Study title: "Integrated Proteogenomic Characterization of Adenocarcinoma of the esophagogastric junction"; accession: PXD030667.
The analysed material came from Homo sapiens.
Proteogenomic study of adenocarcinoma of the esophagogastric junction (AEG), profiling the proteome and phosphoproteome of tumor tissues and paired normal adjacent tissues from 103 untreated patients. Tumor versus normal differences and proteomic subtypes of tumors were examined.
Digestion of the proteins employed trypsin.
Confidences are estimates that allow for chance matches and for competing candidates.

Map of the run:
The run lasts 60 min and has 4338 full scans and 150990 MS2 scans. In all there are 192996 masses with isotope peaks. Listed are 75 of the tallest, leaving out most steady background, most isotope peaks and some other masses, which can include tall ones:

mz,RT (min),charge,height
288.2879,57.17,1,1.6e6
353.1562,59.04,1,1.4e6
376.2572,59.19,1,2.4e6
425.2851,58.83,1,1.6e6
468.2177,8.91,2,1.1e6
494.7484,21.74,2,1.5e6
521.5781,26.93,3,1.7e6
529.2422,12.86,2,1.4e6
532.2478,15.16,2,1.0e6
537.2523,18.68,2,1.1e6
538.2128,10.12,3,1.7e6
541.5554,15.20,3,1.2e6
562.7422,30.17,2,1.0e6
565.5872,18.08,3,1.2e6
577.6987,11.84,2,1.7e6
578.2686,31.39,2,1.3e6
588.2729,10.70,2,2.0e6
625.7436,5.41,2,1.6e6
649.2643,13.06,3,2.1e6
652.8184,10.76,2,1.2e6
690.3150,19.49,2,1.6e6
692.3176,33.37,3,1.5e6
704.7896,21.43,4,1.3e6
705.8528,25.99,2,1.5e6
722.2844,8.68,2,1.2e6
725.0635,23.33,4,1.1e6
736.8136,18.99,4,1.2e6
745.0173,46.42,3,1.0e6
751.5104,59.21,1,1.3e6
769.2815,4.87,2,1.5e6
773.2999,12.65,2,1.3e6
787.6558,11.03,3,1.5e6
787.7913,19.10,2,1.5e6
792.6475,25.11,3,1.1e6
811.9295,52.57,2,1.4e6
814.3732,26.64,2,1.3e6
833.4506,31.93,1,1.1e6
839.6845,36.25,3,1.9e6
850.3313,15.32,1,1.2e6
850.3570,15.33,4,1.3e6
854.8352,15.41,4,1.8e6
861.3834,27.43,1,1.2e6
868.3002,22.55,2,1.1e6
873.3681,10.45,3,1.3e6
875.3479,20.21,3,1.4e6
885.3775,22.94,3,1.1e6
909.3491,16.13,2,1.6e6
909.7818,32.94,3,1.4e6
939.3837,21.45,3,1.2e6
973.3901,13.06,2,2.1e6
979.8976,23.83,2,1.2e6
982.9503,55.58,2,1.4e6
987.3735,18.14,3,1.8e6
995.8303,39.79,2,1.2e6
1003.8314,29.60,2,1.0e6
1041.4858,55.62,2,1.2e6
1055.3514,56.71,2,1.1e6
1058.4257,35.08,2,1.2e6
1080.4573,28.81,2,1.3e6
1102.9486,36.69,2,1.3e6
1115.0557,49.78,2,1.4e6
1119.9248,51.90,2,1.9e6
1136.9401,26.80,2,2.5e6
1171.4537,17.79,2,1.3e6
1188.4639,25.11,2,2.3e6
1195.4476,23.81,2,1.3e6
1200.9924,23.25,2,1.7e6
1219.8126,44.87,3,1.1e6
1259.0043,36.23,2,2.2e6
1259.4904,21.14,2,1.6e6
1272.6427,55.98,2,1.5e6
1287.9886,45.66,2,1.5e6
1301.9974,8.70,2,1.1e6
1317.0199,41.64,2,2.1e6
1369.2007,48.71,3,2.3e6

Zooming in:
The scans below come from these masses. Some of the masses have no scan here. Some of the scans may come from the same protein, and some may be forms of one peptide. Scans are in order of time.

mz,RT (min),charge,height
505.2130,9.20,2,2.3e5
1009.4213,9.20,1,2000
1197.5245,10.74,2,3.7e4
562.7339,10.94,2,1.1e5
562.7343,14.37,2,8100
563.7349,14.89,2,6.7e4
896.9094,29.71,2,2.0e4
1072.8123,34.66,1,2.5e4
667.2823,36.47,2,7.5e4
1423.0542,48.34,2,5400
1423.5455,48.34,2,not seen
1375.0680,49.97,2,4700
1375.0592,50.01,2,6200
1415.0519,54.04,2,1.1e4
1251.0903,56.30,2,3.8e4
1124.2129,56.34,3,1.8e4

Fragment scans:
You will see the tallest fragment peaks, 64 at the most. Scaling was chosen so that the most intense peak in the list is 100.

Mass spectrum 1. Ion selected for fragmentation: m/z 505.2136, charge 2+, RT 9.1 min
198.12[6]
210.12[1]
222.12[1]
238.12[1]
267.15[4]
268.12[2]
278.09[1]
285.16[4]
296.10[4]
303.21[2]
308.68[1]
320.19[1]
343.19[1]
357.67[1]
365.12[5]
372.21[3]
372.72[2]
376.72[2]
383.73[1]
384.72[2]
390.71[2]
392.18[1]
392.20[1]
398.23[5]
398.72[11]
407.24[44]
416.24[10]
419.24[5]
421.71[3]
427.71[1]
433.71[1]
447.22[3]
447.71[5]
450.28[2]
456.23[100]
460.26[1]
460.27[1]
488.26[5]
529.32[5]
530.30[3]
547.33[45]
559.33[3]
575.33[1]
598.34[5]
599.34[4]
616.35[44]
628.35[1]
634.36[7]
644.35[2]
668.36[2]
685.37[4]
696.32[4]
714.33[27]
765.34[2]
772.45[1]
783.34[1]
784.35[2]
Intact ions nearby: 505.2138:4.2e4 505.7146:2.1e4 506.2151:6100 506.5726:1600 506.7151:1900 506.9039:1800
Sequence: S(ph)KS(ph)PFRK
Reliability: 0.99
Competing matches: none close
Protein: RNA-binding protein 39 (RBM39, Q14498)
Fragment annotation:
mz,ion
198.12,b2-H3PO4
278.09,b2-H2O
296.10,b2
303.21,y2
308.68,y5-H3PO4++
357.67,y5++
365.12,b3-H3PO4
372.72,y6-H3PO4++
421.71,y6++
450.28,y3
456.23,precursor-H3PO4++
529.32,y4-H2O
530.30,y4-NH3
547.33,y4
616.35,y5-H3PO4
696.32,y5-H2O
714.33,y5
765.34,b6-H3PO4

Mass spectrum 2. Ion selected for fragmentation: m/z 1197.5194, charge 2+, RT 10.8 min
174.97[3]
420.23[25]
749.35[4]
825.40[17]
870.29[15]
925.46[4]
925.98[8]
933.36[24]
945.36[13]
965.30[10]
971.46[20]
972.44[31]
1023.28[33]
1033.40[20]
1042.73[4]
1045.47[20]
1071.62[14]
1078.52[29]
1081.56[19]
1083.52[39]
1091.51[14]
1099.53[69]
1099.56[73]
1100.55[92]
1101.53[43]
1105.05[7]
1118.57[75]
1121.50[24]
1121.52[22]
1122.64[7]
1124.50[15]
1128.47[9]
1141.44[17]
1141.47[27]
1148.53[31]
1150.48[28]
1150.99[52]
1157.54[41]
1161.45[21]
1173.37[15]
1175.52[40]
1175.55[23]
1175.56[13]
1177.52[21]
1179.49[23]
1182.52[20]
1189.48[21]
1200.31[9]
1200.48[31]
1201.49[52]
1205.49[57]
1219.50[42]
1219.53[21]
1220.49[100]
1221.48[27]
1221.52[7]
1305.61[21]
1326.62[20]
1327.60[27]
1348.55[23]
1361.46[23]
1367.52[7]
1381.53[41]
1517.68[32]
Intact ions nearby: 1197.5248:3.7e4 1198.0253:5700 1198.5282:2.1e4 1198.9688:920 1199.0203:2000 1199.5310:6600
Sequence: no reliable match

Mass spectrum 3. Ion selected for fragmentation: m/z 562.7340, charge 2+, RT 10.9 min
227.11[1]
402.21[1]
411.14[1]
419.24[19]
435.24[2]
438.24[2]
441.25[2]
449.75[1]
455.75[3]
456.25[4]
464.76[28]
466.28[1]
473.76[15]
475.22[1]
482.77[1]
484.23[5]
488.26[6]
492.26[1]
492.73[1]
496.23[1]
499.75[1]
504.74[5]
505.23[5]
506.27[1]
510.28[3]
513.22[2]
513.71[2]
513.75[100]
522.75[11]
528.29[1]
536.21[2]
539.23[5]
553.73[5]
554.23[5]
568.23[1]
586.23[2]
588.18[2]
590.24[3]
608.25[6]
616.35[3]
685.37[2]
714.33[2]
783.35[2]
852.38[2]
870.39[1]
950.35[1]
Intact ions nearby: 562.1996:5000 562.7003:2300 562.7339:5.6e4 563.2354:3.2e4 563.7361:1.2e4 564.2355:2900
Sequence: SRS(ph)KS(ph)PFR
Reliability: 0.95
Competing matches: S(ph)RSKS(ph)PFR [0.05]
These differ only in where the modification sits.
Protein: RNA-binding protein 39 (RBM39, Q14498)
Fragment annotation for the first candidate:
mz,ion
227.11,b2-NH3
402.21,y3-NH3
411.14,b3
419.24,y3
441.25,b4-H3PO4
488.26,y4-H3PO4
513.75,precursor-H3PO4++
539.23,b4
553.73,precursor-H2O++
554.23,precursor-H2O++ M+1
568.23,y4-H2O
586.23,y4
608.25,b5-H3PO4
616.35,y5-H3PO4
714.33,y5
783.35,y6-H3PO4
852.38,b7-H3PO4
950.35,b7

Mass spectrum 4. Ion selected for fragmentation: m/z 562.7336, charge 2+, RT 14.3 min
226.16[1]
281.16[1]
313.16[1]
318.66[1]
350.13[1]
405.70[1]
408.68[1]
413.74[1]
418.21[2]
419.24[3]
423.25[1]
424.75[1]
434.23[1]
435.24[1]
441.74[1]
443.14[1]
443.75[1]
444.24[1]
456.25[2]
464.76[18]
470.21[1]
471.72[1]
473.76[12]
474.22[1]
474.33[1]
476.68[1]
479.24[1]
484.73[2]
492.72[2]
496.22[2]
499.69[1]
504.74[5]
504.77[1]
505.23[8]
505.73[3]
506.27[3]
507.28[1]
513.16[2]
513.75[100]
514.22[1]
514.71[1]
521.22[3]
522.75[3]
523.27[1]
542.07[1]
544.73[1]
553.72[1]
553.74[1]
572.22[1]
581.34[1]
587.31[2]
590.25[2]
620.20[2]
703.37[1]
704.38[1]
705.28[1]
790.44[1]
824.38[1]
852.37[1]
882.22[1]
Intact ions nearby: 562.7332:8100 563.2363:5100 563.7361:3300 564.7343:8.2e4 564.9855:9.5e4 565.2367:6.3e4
Sequence: S(ph)RSKS(ph)PFR
Reliability: 0.55
Competing matches: S(ph)RS(ph)KSPFR [0.40]
These differ only in where the modification sits.
Protein: RNA-binding protein 39 (RBM39, Q14498)
Fragment annotation for the first candidate:
mz,ion
313.16,b3-H3PO4
419.24,y3
479.24,y7++
513.75,precursor-H3PO4++
521.22,b4-H2O
553.74,precursor-H2O++
852.37,b7-H3PO4

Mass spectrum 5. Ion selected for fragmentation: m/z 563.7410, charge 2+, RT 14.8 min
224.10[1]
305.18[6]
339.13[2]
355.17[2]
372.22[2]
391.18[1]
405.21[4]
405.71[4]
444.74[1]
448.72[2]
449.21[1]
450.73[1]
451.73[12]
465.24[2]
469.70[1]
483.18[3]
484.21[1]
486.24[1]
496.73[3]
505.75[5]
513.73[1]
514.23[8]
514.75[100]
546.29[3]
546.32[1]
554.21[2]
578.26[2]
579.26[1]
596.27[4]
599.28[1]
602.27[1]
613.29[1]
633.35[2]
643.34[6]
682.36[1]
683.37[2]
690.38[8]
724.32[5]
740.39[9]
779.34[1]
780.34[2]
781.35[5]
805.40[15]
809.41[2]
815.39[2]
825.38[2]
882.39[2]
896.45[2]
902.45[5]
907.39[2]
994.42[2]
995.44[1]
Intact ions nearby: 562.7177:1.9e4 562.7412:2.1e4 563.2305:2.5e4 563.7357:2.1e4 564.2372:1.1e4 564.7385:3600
Sequence: no confident match

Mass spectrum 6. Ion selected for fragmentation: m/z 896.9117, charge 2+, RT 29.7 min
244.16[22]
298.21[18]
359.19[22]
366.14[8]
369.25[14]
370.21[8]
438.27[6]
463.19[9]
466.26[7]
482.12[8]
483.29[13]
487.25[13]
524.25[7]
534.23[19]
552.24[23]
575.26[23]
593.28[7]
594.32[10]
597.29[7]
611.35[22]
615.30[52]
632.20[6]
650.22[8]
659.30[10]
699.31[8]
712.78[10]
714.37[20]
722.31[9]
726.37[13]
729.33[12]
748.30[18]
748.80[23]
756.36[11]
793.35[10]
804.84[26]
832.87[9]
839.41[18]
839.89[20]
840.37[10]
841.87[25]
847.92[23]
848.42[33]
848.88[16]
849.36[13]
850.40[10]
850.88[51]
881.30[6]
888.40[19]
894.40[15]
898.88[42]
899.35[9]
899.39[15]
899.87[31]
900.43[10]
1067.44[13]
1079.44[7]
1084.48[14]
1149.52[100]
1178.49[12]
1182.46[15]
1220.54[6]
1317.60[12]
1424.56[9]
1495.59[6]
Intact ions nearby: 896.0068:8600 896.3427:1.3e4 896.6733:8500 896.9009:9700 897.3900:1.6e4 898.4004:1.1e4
Sequence: ALLANQDS(ph)GEVQQDPK
Reliability: 0.99
Competing matches: none close
Protein: Serine--tRNA ligase, mitochondrial (SARS2, Q9NP81)
Fragment annotation:
mz,ion
244.16,y2
298.21,b3
359.19,y3
369.25,b4
466.26,b5-NH3
483.29,b5
487.25,y4
534.23,y9++
594.32,b6-NH3
597.29,y5-H2O
611.35,b6
615.30,y5
699.31,y13-H3PO4++
712.78,y12++
714.37,y6
726.37,b7
748.30,y13++
748.80,y13++ M+1
804.84,y14++
847.92,precursor-H3PO4++
848.42,precursor-H3PO4++ M+1
888.40,precursor-NH3++
900.43,y8
1067.44,y9
1079.44,b10
1084.48,y10-H3PO4
1178.49,b11
1182.46,y10
1424.56,y12
1495.59,y13

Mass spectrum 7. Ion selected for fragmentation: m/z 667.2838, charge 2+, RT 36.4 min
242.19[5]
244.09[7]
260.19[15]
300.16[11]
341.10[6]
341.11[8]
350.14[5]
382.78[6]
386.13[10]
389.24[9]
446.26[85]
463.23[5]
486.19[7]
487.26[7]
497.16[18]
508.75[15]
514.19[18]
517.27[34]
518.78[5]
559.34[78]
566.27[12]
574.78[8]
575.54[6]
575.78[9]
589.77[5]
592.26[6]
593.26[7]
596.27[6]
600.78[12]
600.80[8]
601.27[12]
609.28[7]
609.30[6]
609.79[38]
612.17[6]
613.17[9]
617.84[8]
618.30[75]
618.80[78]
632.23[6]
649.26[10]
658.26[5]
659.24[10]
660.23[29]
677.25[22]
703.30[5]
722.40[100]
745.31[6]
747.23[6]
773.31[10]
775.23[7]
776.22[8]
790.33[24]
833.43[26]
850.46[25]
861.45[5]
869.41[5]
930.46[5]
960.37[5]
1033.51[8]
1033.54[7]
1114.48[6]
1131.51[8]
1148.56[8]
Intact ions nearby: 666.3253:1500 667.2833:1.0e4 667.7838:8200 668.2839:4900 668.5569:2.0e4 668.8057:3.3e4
Sequence: SDS(ph)NQYIGELK
Reliability: 0.98
Competing matches: none close
Protein: Ecotropic viral integration site 5 protein homolog (EVI5, O60447)
Fragment annotation:
mz,ion
242.19,y2-H2O
260.19,y2
386.13,b4-H3PO4
389.24,y3
446.26,y4
514.19,b5-H3PO4
517.27,y9-H3PO4++
559.34,y5
574.78,y10-H3PO4++
612.17,b5
618.30,precursor-H3PO4++
618.80,precursor-H3PO4++ M+1
677.25,b6-H3PO4
722.40,y6
747.23,a6
775.23,b6
790.33,b7-H3PO4
833.43,y7-NH3
850.46,y7
1114.48,y9-NH3
1131.51,y9
1148.56,y10-H3PO4

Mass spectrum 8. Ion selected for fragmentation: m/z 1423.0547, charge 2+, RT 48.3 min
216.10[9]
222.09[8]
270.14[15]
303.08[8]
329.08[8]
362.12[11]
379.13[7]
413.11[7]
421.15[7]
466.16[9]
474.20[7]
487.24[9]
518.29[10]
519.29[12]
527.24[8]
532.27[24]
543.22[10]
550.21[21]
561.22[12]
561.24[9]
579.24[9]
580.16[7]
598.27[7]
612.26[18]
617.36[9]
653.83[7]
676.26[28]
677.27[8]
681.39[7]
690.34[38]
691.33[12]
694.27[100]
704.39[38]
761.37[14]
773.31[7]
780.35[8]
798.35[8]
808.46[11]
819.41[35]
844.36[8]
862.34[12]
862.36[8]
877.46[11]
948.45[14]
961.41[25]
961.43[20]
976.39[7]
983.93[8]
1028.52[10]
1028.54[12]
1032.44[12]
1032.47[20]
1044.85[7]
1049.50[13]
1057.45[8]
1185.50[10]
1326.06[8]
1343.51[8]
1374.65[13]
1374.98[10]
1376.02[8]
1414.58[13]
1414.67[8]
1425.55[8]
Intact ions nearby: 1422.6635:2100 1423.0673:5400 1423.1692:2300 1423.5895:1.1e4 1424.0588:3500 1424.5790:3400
Sequence: SGSM(ox)SLDPAVADGS(ph)ES(ph)ETEDSVLETR
Reliability: 0.95
Competing matches: none close
Protein: Ecotropic viral integration site 5 protein homolog (EVI5, O60447)
Fragment annotation:
mz,ion
379.13,b4
466.16,b5
518.29,y4
561.24,b6-H2O
579.24,b6
617.36,y5
676.26,b7-H2O
694.27,b7
704.39,y6
773.31,b8-H2O
819.41,y7
844.36,b9-H2O
862.36,b9
948.45,y8
961.43,b10
1032.47,b11
1049.50,y9

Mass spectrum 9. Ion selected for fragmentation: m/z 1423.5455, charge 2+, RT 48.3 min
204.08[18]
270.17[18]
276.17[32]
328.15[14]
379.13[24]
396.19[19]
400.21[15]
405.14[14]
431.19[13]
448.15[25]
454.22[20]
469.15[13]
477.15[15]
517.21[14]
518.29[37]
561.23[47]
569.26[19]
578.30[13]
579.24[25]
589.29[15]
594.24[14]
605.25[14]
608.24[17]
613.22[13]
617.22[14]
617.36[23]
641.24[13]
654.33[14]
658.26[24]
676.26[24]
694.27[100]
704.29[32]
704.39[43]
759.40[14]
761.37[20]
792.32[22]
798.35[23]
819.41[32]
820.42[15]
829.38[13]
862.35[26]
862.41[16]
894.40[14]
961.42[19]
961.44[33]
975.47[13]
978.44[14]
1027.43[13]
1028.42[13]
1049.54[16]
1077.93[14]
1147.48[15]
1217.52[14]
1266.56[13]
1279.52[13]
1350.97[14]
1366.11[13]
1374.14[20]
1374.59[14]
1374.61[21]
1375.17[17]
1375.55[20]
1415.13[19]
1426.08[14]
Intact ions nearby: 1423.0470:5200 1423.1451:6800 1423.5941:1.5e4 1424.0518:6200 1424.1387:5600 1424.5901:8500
Sequence: SGSM(ox)SLDPAVADGSES(ph)ET(ph)EDSVLETR as its M+1 isotope
Reliability: 0.40
Competing matches: SGSM(ox)SLDPAVADGS(ph)ES(ph)ETEDSVLETR as its M+1 isotope [0.30]; SGSM(ox)SLDPAVADGS(ph)ESET(ph)EDSVLETR as its M+1 isotope [0.20]
These differ only in where the modification sits.
Protein: Ecotropic viral integration site 5 protein homolog (EVI5, O60447)
Fragment annotation for the first candidate:
mz,ion
276.17,y2
379.13,b4
448.15,b5-H2O
454.22,int PAVAD
518.29,y4
561.23,b6-H2O
579.24,b6
617.36,y5
676.26,b7-H2O
694.27,b7
704.39,y6
798.35,b9-CH4SO
819.41,y7
862.35,b9
961.44,b10
1027.43,y19-H3PO4++
1147.48,b12

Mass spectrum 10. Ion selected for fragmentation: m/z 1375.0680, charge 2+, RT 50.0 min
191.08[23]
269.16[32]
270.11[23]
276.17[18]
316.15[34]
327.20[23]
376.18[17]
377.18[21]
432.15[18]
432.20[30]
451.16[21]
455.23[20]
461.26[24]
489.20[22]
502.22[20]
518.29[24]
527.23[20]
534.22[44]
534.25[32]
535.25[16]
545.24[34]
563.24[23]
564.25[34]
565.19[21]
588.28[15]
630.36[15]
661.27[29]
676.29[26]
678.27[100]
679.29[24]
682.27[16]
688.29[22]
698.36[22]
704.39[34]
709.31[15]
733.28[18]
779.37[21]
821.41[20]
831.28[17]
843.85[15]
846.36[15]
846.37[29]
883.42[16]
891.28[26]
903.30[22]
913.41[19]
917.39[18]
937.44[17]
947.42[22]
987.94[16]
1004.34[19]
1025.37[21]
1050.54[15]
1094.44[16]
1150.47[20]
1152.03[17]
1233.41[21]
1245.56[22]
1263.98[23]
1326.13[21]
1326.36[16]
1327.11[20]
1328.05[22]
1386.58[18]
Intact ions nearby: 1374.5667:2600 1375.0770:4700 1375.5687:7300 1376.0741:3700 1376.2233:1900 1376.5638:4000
Sequence: SGSMSLDPAVADGSES(ph)ETEDSVLETR
Reliability: 0.40
Competing matches: SGSMSLDPAVADGSESET(ph)EDSVLETR [0.30]; SGSMSLDPAVADGS(ph)ESETEDSVLETR [0.20]
These differ only in where the modification sits.
Protein: Ecotropic viral integration site 5 protein homolog (EVI5, O60447)
Fragment annotation for the first candidate:
mz,ion
276.17,y2
316.15,int SLD
432.15,b5-H2O
518.29,y4
535.25,a6
545.24,b6-H2O
563.24,b6
678.27,b7
704.39,y6
846.37,b9
1150.47,y21++
1386.58,b15-H2O

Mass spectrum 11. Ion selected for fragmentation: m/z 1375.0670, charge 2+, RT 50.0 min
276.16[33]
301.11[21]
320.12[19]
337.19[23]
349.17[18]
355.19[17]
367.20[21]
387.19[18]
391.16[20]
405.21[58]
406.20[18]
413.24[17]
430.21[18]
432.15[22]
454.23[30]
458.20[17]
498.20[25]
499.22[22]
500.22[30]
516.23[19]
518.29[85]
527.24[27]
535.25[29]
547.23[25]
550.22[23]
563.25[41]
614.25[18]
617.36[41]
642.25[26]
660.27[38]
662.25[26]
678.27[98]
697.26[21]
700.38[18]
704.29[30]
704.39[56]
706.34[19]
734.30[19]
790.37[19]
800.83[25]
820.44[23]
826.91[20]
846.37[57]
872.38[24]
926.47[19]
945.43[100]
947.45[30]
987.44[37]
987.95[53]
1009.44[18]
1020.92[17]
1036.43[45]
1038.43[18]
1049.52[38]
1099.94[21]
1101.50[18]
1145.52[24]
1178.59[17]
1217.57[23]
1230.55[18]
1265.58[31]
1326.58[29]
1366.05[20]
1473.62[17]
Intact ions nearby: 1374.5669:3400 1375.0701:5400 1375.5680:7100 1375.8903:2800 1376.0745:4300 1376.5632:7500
Compared with scan 8, this peptide measures about 95.98 Da lighter. The peaks in common include that scan's y4, y5, y6 and y9.
Sequence: SGSMSLDPAVADGS(ph)ESETEDSVLETR
Reliability: 0.95
Competing matches: SGSMSLDPAVADGSES(ph)ETEDSVLETR [0.05]
These differ only in where the modification sits.
Protein: Ecotropic viral integration site 5 protein homolog (EVI5, O60447)
Fragment annotation for the first candidate:
mz,ion
276.16,y2
405.21,y3
432.15,b5-H2O
454.23,int PAVAD
518.29,y4
535.25,a6
563.25,b6
617.36,y5
660.27,b7-H2O
678.27,b7
704.39,y6
800.83,y14-H2O++
846.37,b9
945.43,b10
987.44,y19-H3PO4++
987.95,y19-H3PO4++ M+1
1036.43,y19++
1049.52,y9
1101.50,y21-H3PO4++
1265.58,y11
1366.05,precursor-H2O++
1473.62,b16-H3PO4

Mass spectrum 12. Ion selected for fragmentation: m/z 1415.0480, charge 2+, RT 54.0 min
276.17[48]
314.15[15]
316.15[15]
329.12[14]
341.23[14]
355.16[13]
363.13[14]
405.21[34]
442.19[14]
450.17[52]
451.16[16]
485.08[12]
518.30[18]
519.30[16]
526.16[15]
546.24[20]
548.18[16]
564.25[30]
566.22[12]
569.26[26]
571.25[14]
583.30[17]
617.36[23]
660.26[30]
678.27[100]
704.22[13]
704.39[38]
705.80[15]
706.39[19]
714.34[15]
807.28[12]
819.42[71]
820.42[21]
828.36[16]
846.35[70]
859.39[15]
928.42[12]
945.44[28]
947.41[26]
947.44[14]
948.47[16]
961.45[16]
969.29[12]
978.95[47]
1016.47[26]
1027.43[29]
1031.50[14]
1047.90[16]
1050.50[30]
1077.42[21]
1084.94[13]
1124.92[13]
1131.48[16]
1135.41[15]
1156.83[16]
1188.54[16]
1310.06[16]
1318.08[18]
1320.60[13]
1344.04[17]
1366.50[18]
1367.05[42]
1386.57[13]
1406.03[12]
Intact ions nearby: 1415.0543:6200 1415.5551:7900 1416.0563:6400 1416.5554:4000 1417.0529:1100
Sequence: SGSMSLDPAVADGSES(ph)ET(ph)EDSVLETR
Reliability: 0.45
Competing matches: SGSMSLDPAVADGS(ph)ESET(ph)EDSVLETR [0.45]; SGSMSLDPAVADGS(ph)ES(ph)ETEDSVLETR [0.10]
These differ only in where the modification sits.
Protein: Ecotropic viral integration site 5 protein homolog (EVI5, O60447)
Fragment annotation for the first candidate:
mz,ion
276.17,y2
316.15,int SLD
363.13,b4
405.21,y3
450.17,b5
617.36,y5
660.26,b7-H2O
678.27,b7
704.39,y6
819.42,y7
828.36,b9-H2O
846.35,b9
945.44,b10
948.47,y8
1016.47,b11
1027.43,y19-H3PO4++
1031.50,y9-H3PO4
1084.94,y20-H3PO4++
1124.92,y20-H2O++
1188.54,b13
1386.57,b15-H2O
1406.03,precursor-H2O++

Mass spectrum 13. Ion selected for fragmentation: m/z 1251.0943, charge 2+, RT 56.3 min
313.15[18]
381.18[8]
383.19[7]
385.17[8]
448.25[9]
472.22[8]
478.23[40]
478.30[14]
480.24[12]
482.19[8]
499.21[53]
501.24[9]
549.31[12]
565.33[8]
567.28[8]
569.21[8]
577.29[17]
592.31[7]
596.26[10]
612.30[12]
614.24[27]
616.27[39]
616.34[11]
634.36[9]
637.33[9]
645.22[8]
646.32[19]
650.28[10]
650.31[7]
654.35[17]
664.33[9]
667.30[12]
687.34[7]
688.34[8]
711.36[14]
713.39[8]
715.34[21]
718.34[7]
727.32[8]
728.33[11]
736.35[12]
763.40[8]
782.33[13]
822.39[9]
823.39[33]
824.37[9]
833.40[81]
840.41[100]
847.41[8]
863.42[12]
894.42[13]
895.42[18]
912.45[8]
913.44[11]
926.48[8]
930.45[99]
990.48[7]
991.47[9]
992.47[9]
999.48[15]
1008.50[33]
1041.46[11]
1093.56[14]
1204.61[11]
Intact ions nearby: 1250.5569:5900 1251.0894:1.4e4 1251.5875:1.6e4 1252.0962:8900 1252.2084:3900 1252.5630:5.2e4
Sequence: ILDPNTGEPAPVLSS(ph)PPPADVSTF
Reliability: 0.75
Competing matches: ILDPNTGEPAPVLS(ph)SPPPADVSTF [0.15]
These differ only in where the modification sits.
Protein: Ran GTPase-activating protein 1 (RANGAP1, P46060)
Fragment annotation for the first candidate:
mz,ion
313.15,int PNT
383.19,int PADV
385.17,int TGEP
478.23,int PPPAD
478.30,int PAPVL
480.24,int PPADV
499.21,int PNTGE
567.28,int PPADVS
577.29,int PPPADV
596.26,int PNTGEP
637.33,b6-NH3
654.35,b6
711.36,b7
718.34,y7-H2O
736.35,y7
822.39,b8-H2O
823.39,b8-NH3
833.40,y8
840.41,b8
912.45,y9-H2O
930.45,y9
990.48,b10-H2O
991.47,b10-NH3
992.47,b10-NH3 M+1
999.48,y10-H3PO4
1008.50,b10
1204.61,b12

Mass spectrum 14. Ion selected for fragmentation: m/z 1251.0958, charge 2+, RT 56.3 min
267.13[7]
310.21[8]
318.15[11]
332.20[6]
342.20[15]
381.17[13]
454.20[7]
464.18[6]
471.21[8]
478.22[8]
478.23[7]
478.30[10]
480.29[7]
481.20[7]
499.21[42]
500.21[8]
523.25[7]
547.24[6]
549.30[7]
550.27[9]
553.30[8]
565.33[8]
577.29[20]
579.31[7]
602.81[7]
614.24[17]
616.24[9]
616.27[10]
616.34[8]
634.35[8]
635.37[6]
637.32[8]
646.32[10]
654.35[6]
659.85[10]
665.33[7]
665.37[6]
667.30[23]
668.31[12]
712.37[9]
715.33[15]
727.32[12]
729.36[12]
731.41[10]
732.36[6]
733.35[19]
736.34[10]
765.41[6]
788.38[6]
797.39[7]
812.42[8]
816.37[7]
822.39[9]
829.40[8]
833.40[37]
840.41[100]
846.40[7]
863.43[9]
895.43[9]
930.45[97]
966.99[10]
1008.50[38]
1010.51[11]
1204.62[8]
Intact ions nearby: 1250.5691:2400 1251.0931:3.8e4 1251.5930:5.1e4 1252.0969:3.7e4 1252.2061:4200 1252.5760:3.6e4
Sequence: ILDPNTGEPAPVLSS(ph)PPPADVSTF
Reliability: 0.60
Competing matches: ILDPNTGEPAPVLS(ph)SPPPADVSTF [0.30]
These differ only in where the modification sits.
Protein: Ran GTPase-activating protein 1 (RANGAP1, P46060)
Fragment annotation for the first candidate:
mz,ion
267.13,y2
310.21,int PVL
342.20,b3
381.17,int PPAD
478.30,int PAPVL
499.21,int PNTGE
553.30,b5
565.33,int PAPVLS
577.29,int PPPADV
637.32,b6-NH3
654.35,b6
736.34,y7
822.39,b8-H2O
833.40,y8
840.41,b8
930.45,y9
1008.50,b10
1204.62,b12

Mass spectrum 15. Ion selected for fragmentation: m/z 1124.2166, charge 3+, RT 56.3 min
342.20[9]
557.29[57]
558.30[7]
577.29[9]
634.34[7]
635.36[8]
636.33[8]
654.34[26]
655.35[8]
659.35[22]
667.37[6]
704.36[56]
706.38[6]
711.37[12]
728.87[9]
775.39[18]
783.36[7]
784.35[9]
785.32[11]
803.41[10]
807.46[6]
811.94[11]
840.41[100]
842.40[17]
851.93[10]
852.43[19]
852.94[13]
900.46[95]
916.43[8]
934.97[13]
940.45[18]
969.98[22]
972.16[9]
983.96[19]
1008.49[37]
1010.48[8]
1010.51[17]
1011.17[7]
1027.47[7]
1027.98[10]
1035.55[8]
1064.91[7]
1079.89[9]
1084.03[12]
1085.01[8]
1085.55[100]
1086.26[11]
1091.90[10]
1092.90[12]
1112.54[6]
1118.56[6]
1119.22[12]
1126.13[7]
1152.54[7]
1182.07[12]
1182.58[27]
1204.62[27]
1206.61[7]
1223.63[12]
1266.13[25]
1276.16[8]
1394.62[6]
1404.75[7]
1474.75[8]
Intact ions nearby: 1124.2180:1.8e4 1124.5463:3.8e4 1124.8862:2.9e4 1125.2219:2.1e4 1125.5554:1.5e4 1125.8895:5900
Sequence: ILDPNTGEPAPVLSS(ph)PPPADVSTFLAFPSPEK
Reliability: 0.98
Competing matches: none close
Protein: Ran GTPase-activating protein 1 (RANGAP1, P46060)
Fragment annotation:
mz,ion
342.20,b3
557.29,y5
577.29,int PPPADV
636.33,b6-H2O
654.34,b6
704.36,y6
711.37,b7
775.39,y7
803.41,y15++
840.41,b8
851.93,y16++
852.43,y16++ M+1
900.46,y17++
934.97,y18-H3PO4++
983.96,y18++
1008.49,b10
1010.48,y29+++
1027.47,y19++
1035.55,y9
1084.03,y20++
1118.56,precursor-NH3+++
1182.07,y22++
1182.58,y22++ M+1
1204.62,b12
1206.61,y11-NH3
1223.63,y11
1266.13,y24++
1404.75,b14

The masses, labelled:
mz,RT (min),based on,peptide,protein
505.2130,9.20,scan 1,S(ph)KS(ph)PFRK,RBM39
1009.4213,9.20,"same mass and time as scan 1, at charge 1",S(ph)KS(ph)PFRK,RBM39
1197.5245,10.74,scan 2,unknown,-
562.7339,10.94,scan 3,SRS(ph)KS(ph)PFR (site uncertain),RBM39
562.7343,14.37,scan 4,S(ph)RSKS(ph)PFR (site uncertain),RBM39
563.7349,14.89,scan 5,unknown,-
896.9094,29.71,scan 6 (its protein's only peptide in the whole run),ALLANQDS(ph)GEVQQDPK,SARS2 (rests on one peptide)
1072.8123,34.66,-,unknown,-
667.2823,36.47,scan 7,SDS(ph)NQYIGELK,EVI5
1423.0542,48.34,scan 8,SGSM(ox)SLDPAVADGS(ph)ES(ph)ETEDSVLETR,EVI5
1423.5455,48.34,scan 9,SGSM(ox)SLDPAVADGSES(ph)ET(ph)EDSVLETR as its M+1 isotope (site uncertain),EVI5
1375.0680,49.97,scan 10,SGSMSLDPAVADGSES(ph)ETEDSVLETR (site uncertain),EVI5
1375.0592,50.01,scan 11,SGSMSLDPAVADGS(ph)ESETEDSVLETR (site uncertain),EVI5
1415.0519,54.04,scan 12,SGSMSLDPAVADGSES(ph)ET(ph)EDSVLETR (site uncertain),EVI5
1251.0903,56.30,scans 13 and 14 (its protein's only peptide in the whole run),ILDPNTGEPAPVLSS(ph)PPPADVSTF (site uncertain),RANGAP1 (rests on one peptide)
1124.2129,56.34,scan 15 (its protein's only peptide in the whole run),ILDPNTGEPAPVLSS(ph)PPPADVSTFLAFPSPEK,RANGAP1 (rests on one peptide)

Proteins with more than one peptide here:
- Scans 1, 3 and 4: 2 peptides of RNA-binding protein 39 (RBM39, Q14498). These scans cover residues 125-133 of its 530 residues.
- Scans 7, 8, 9, 10, 11 and 12: 2 peptides of Ecotropic viral integration site 5 protein homolog (EVI5, O60447). These scans cover residues 687-697 and 763-788 of its 810 residues.
- Scans 13, 14 and 15: 2 peptides of Ran GTPase-activating protein 1 (RANGAP1, P46060). These scans cover residues 414-445 of its 587 residues.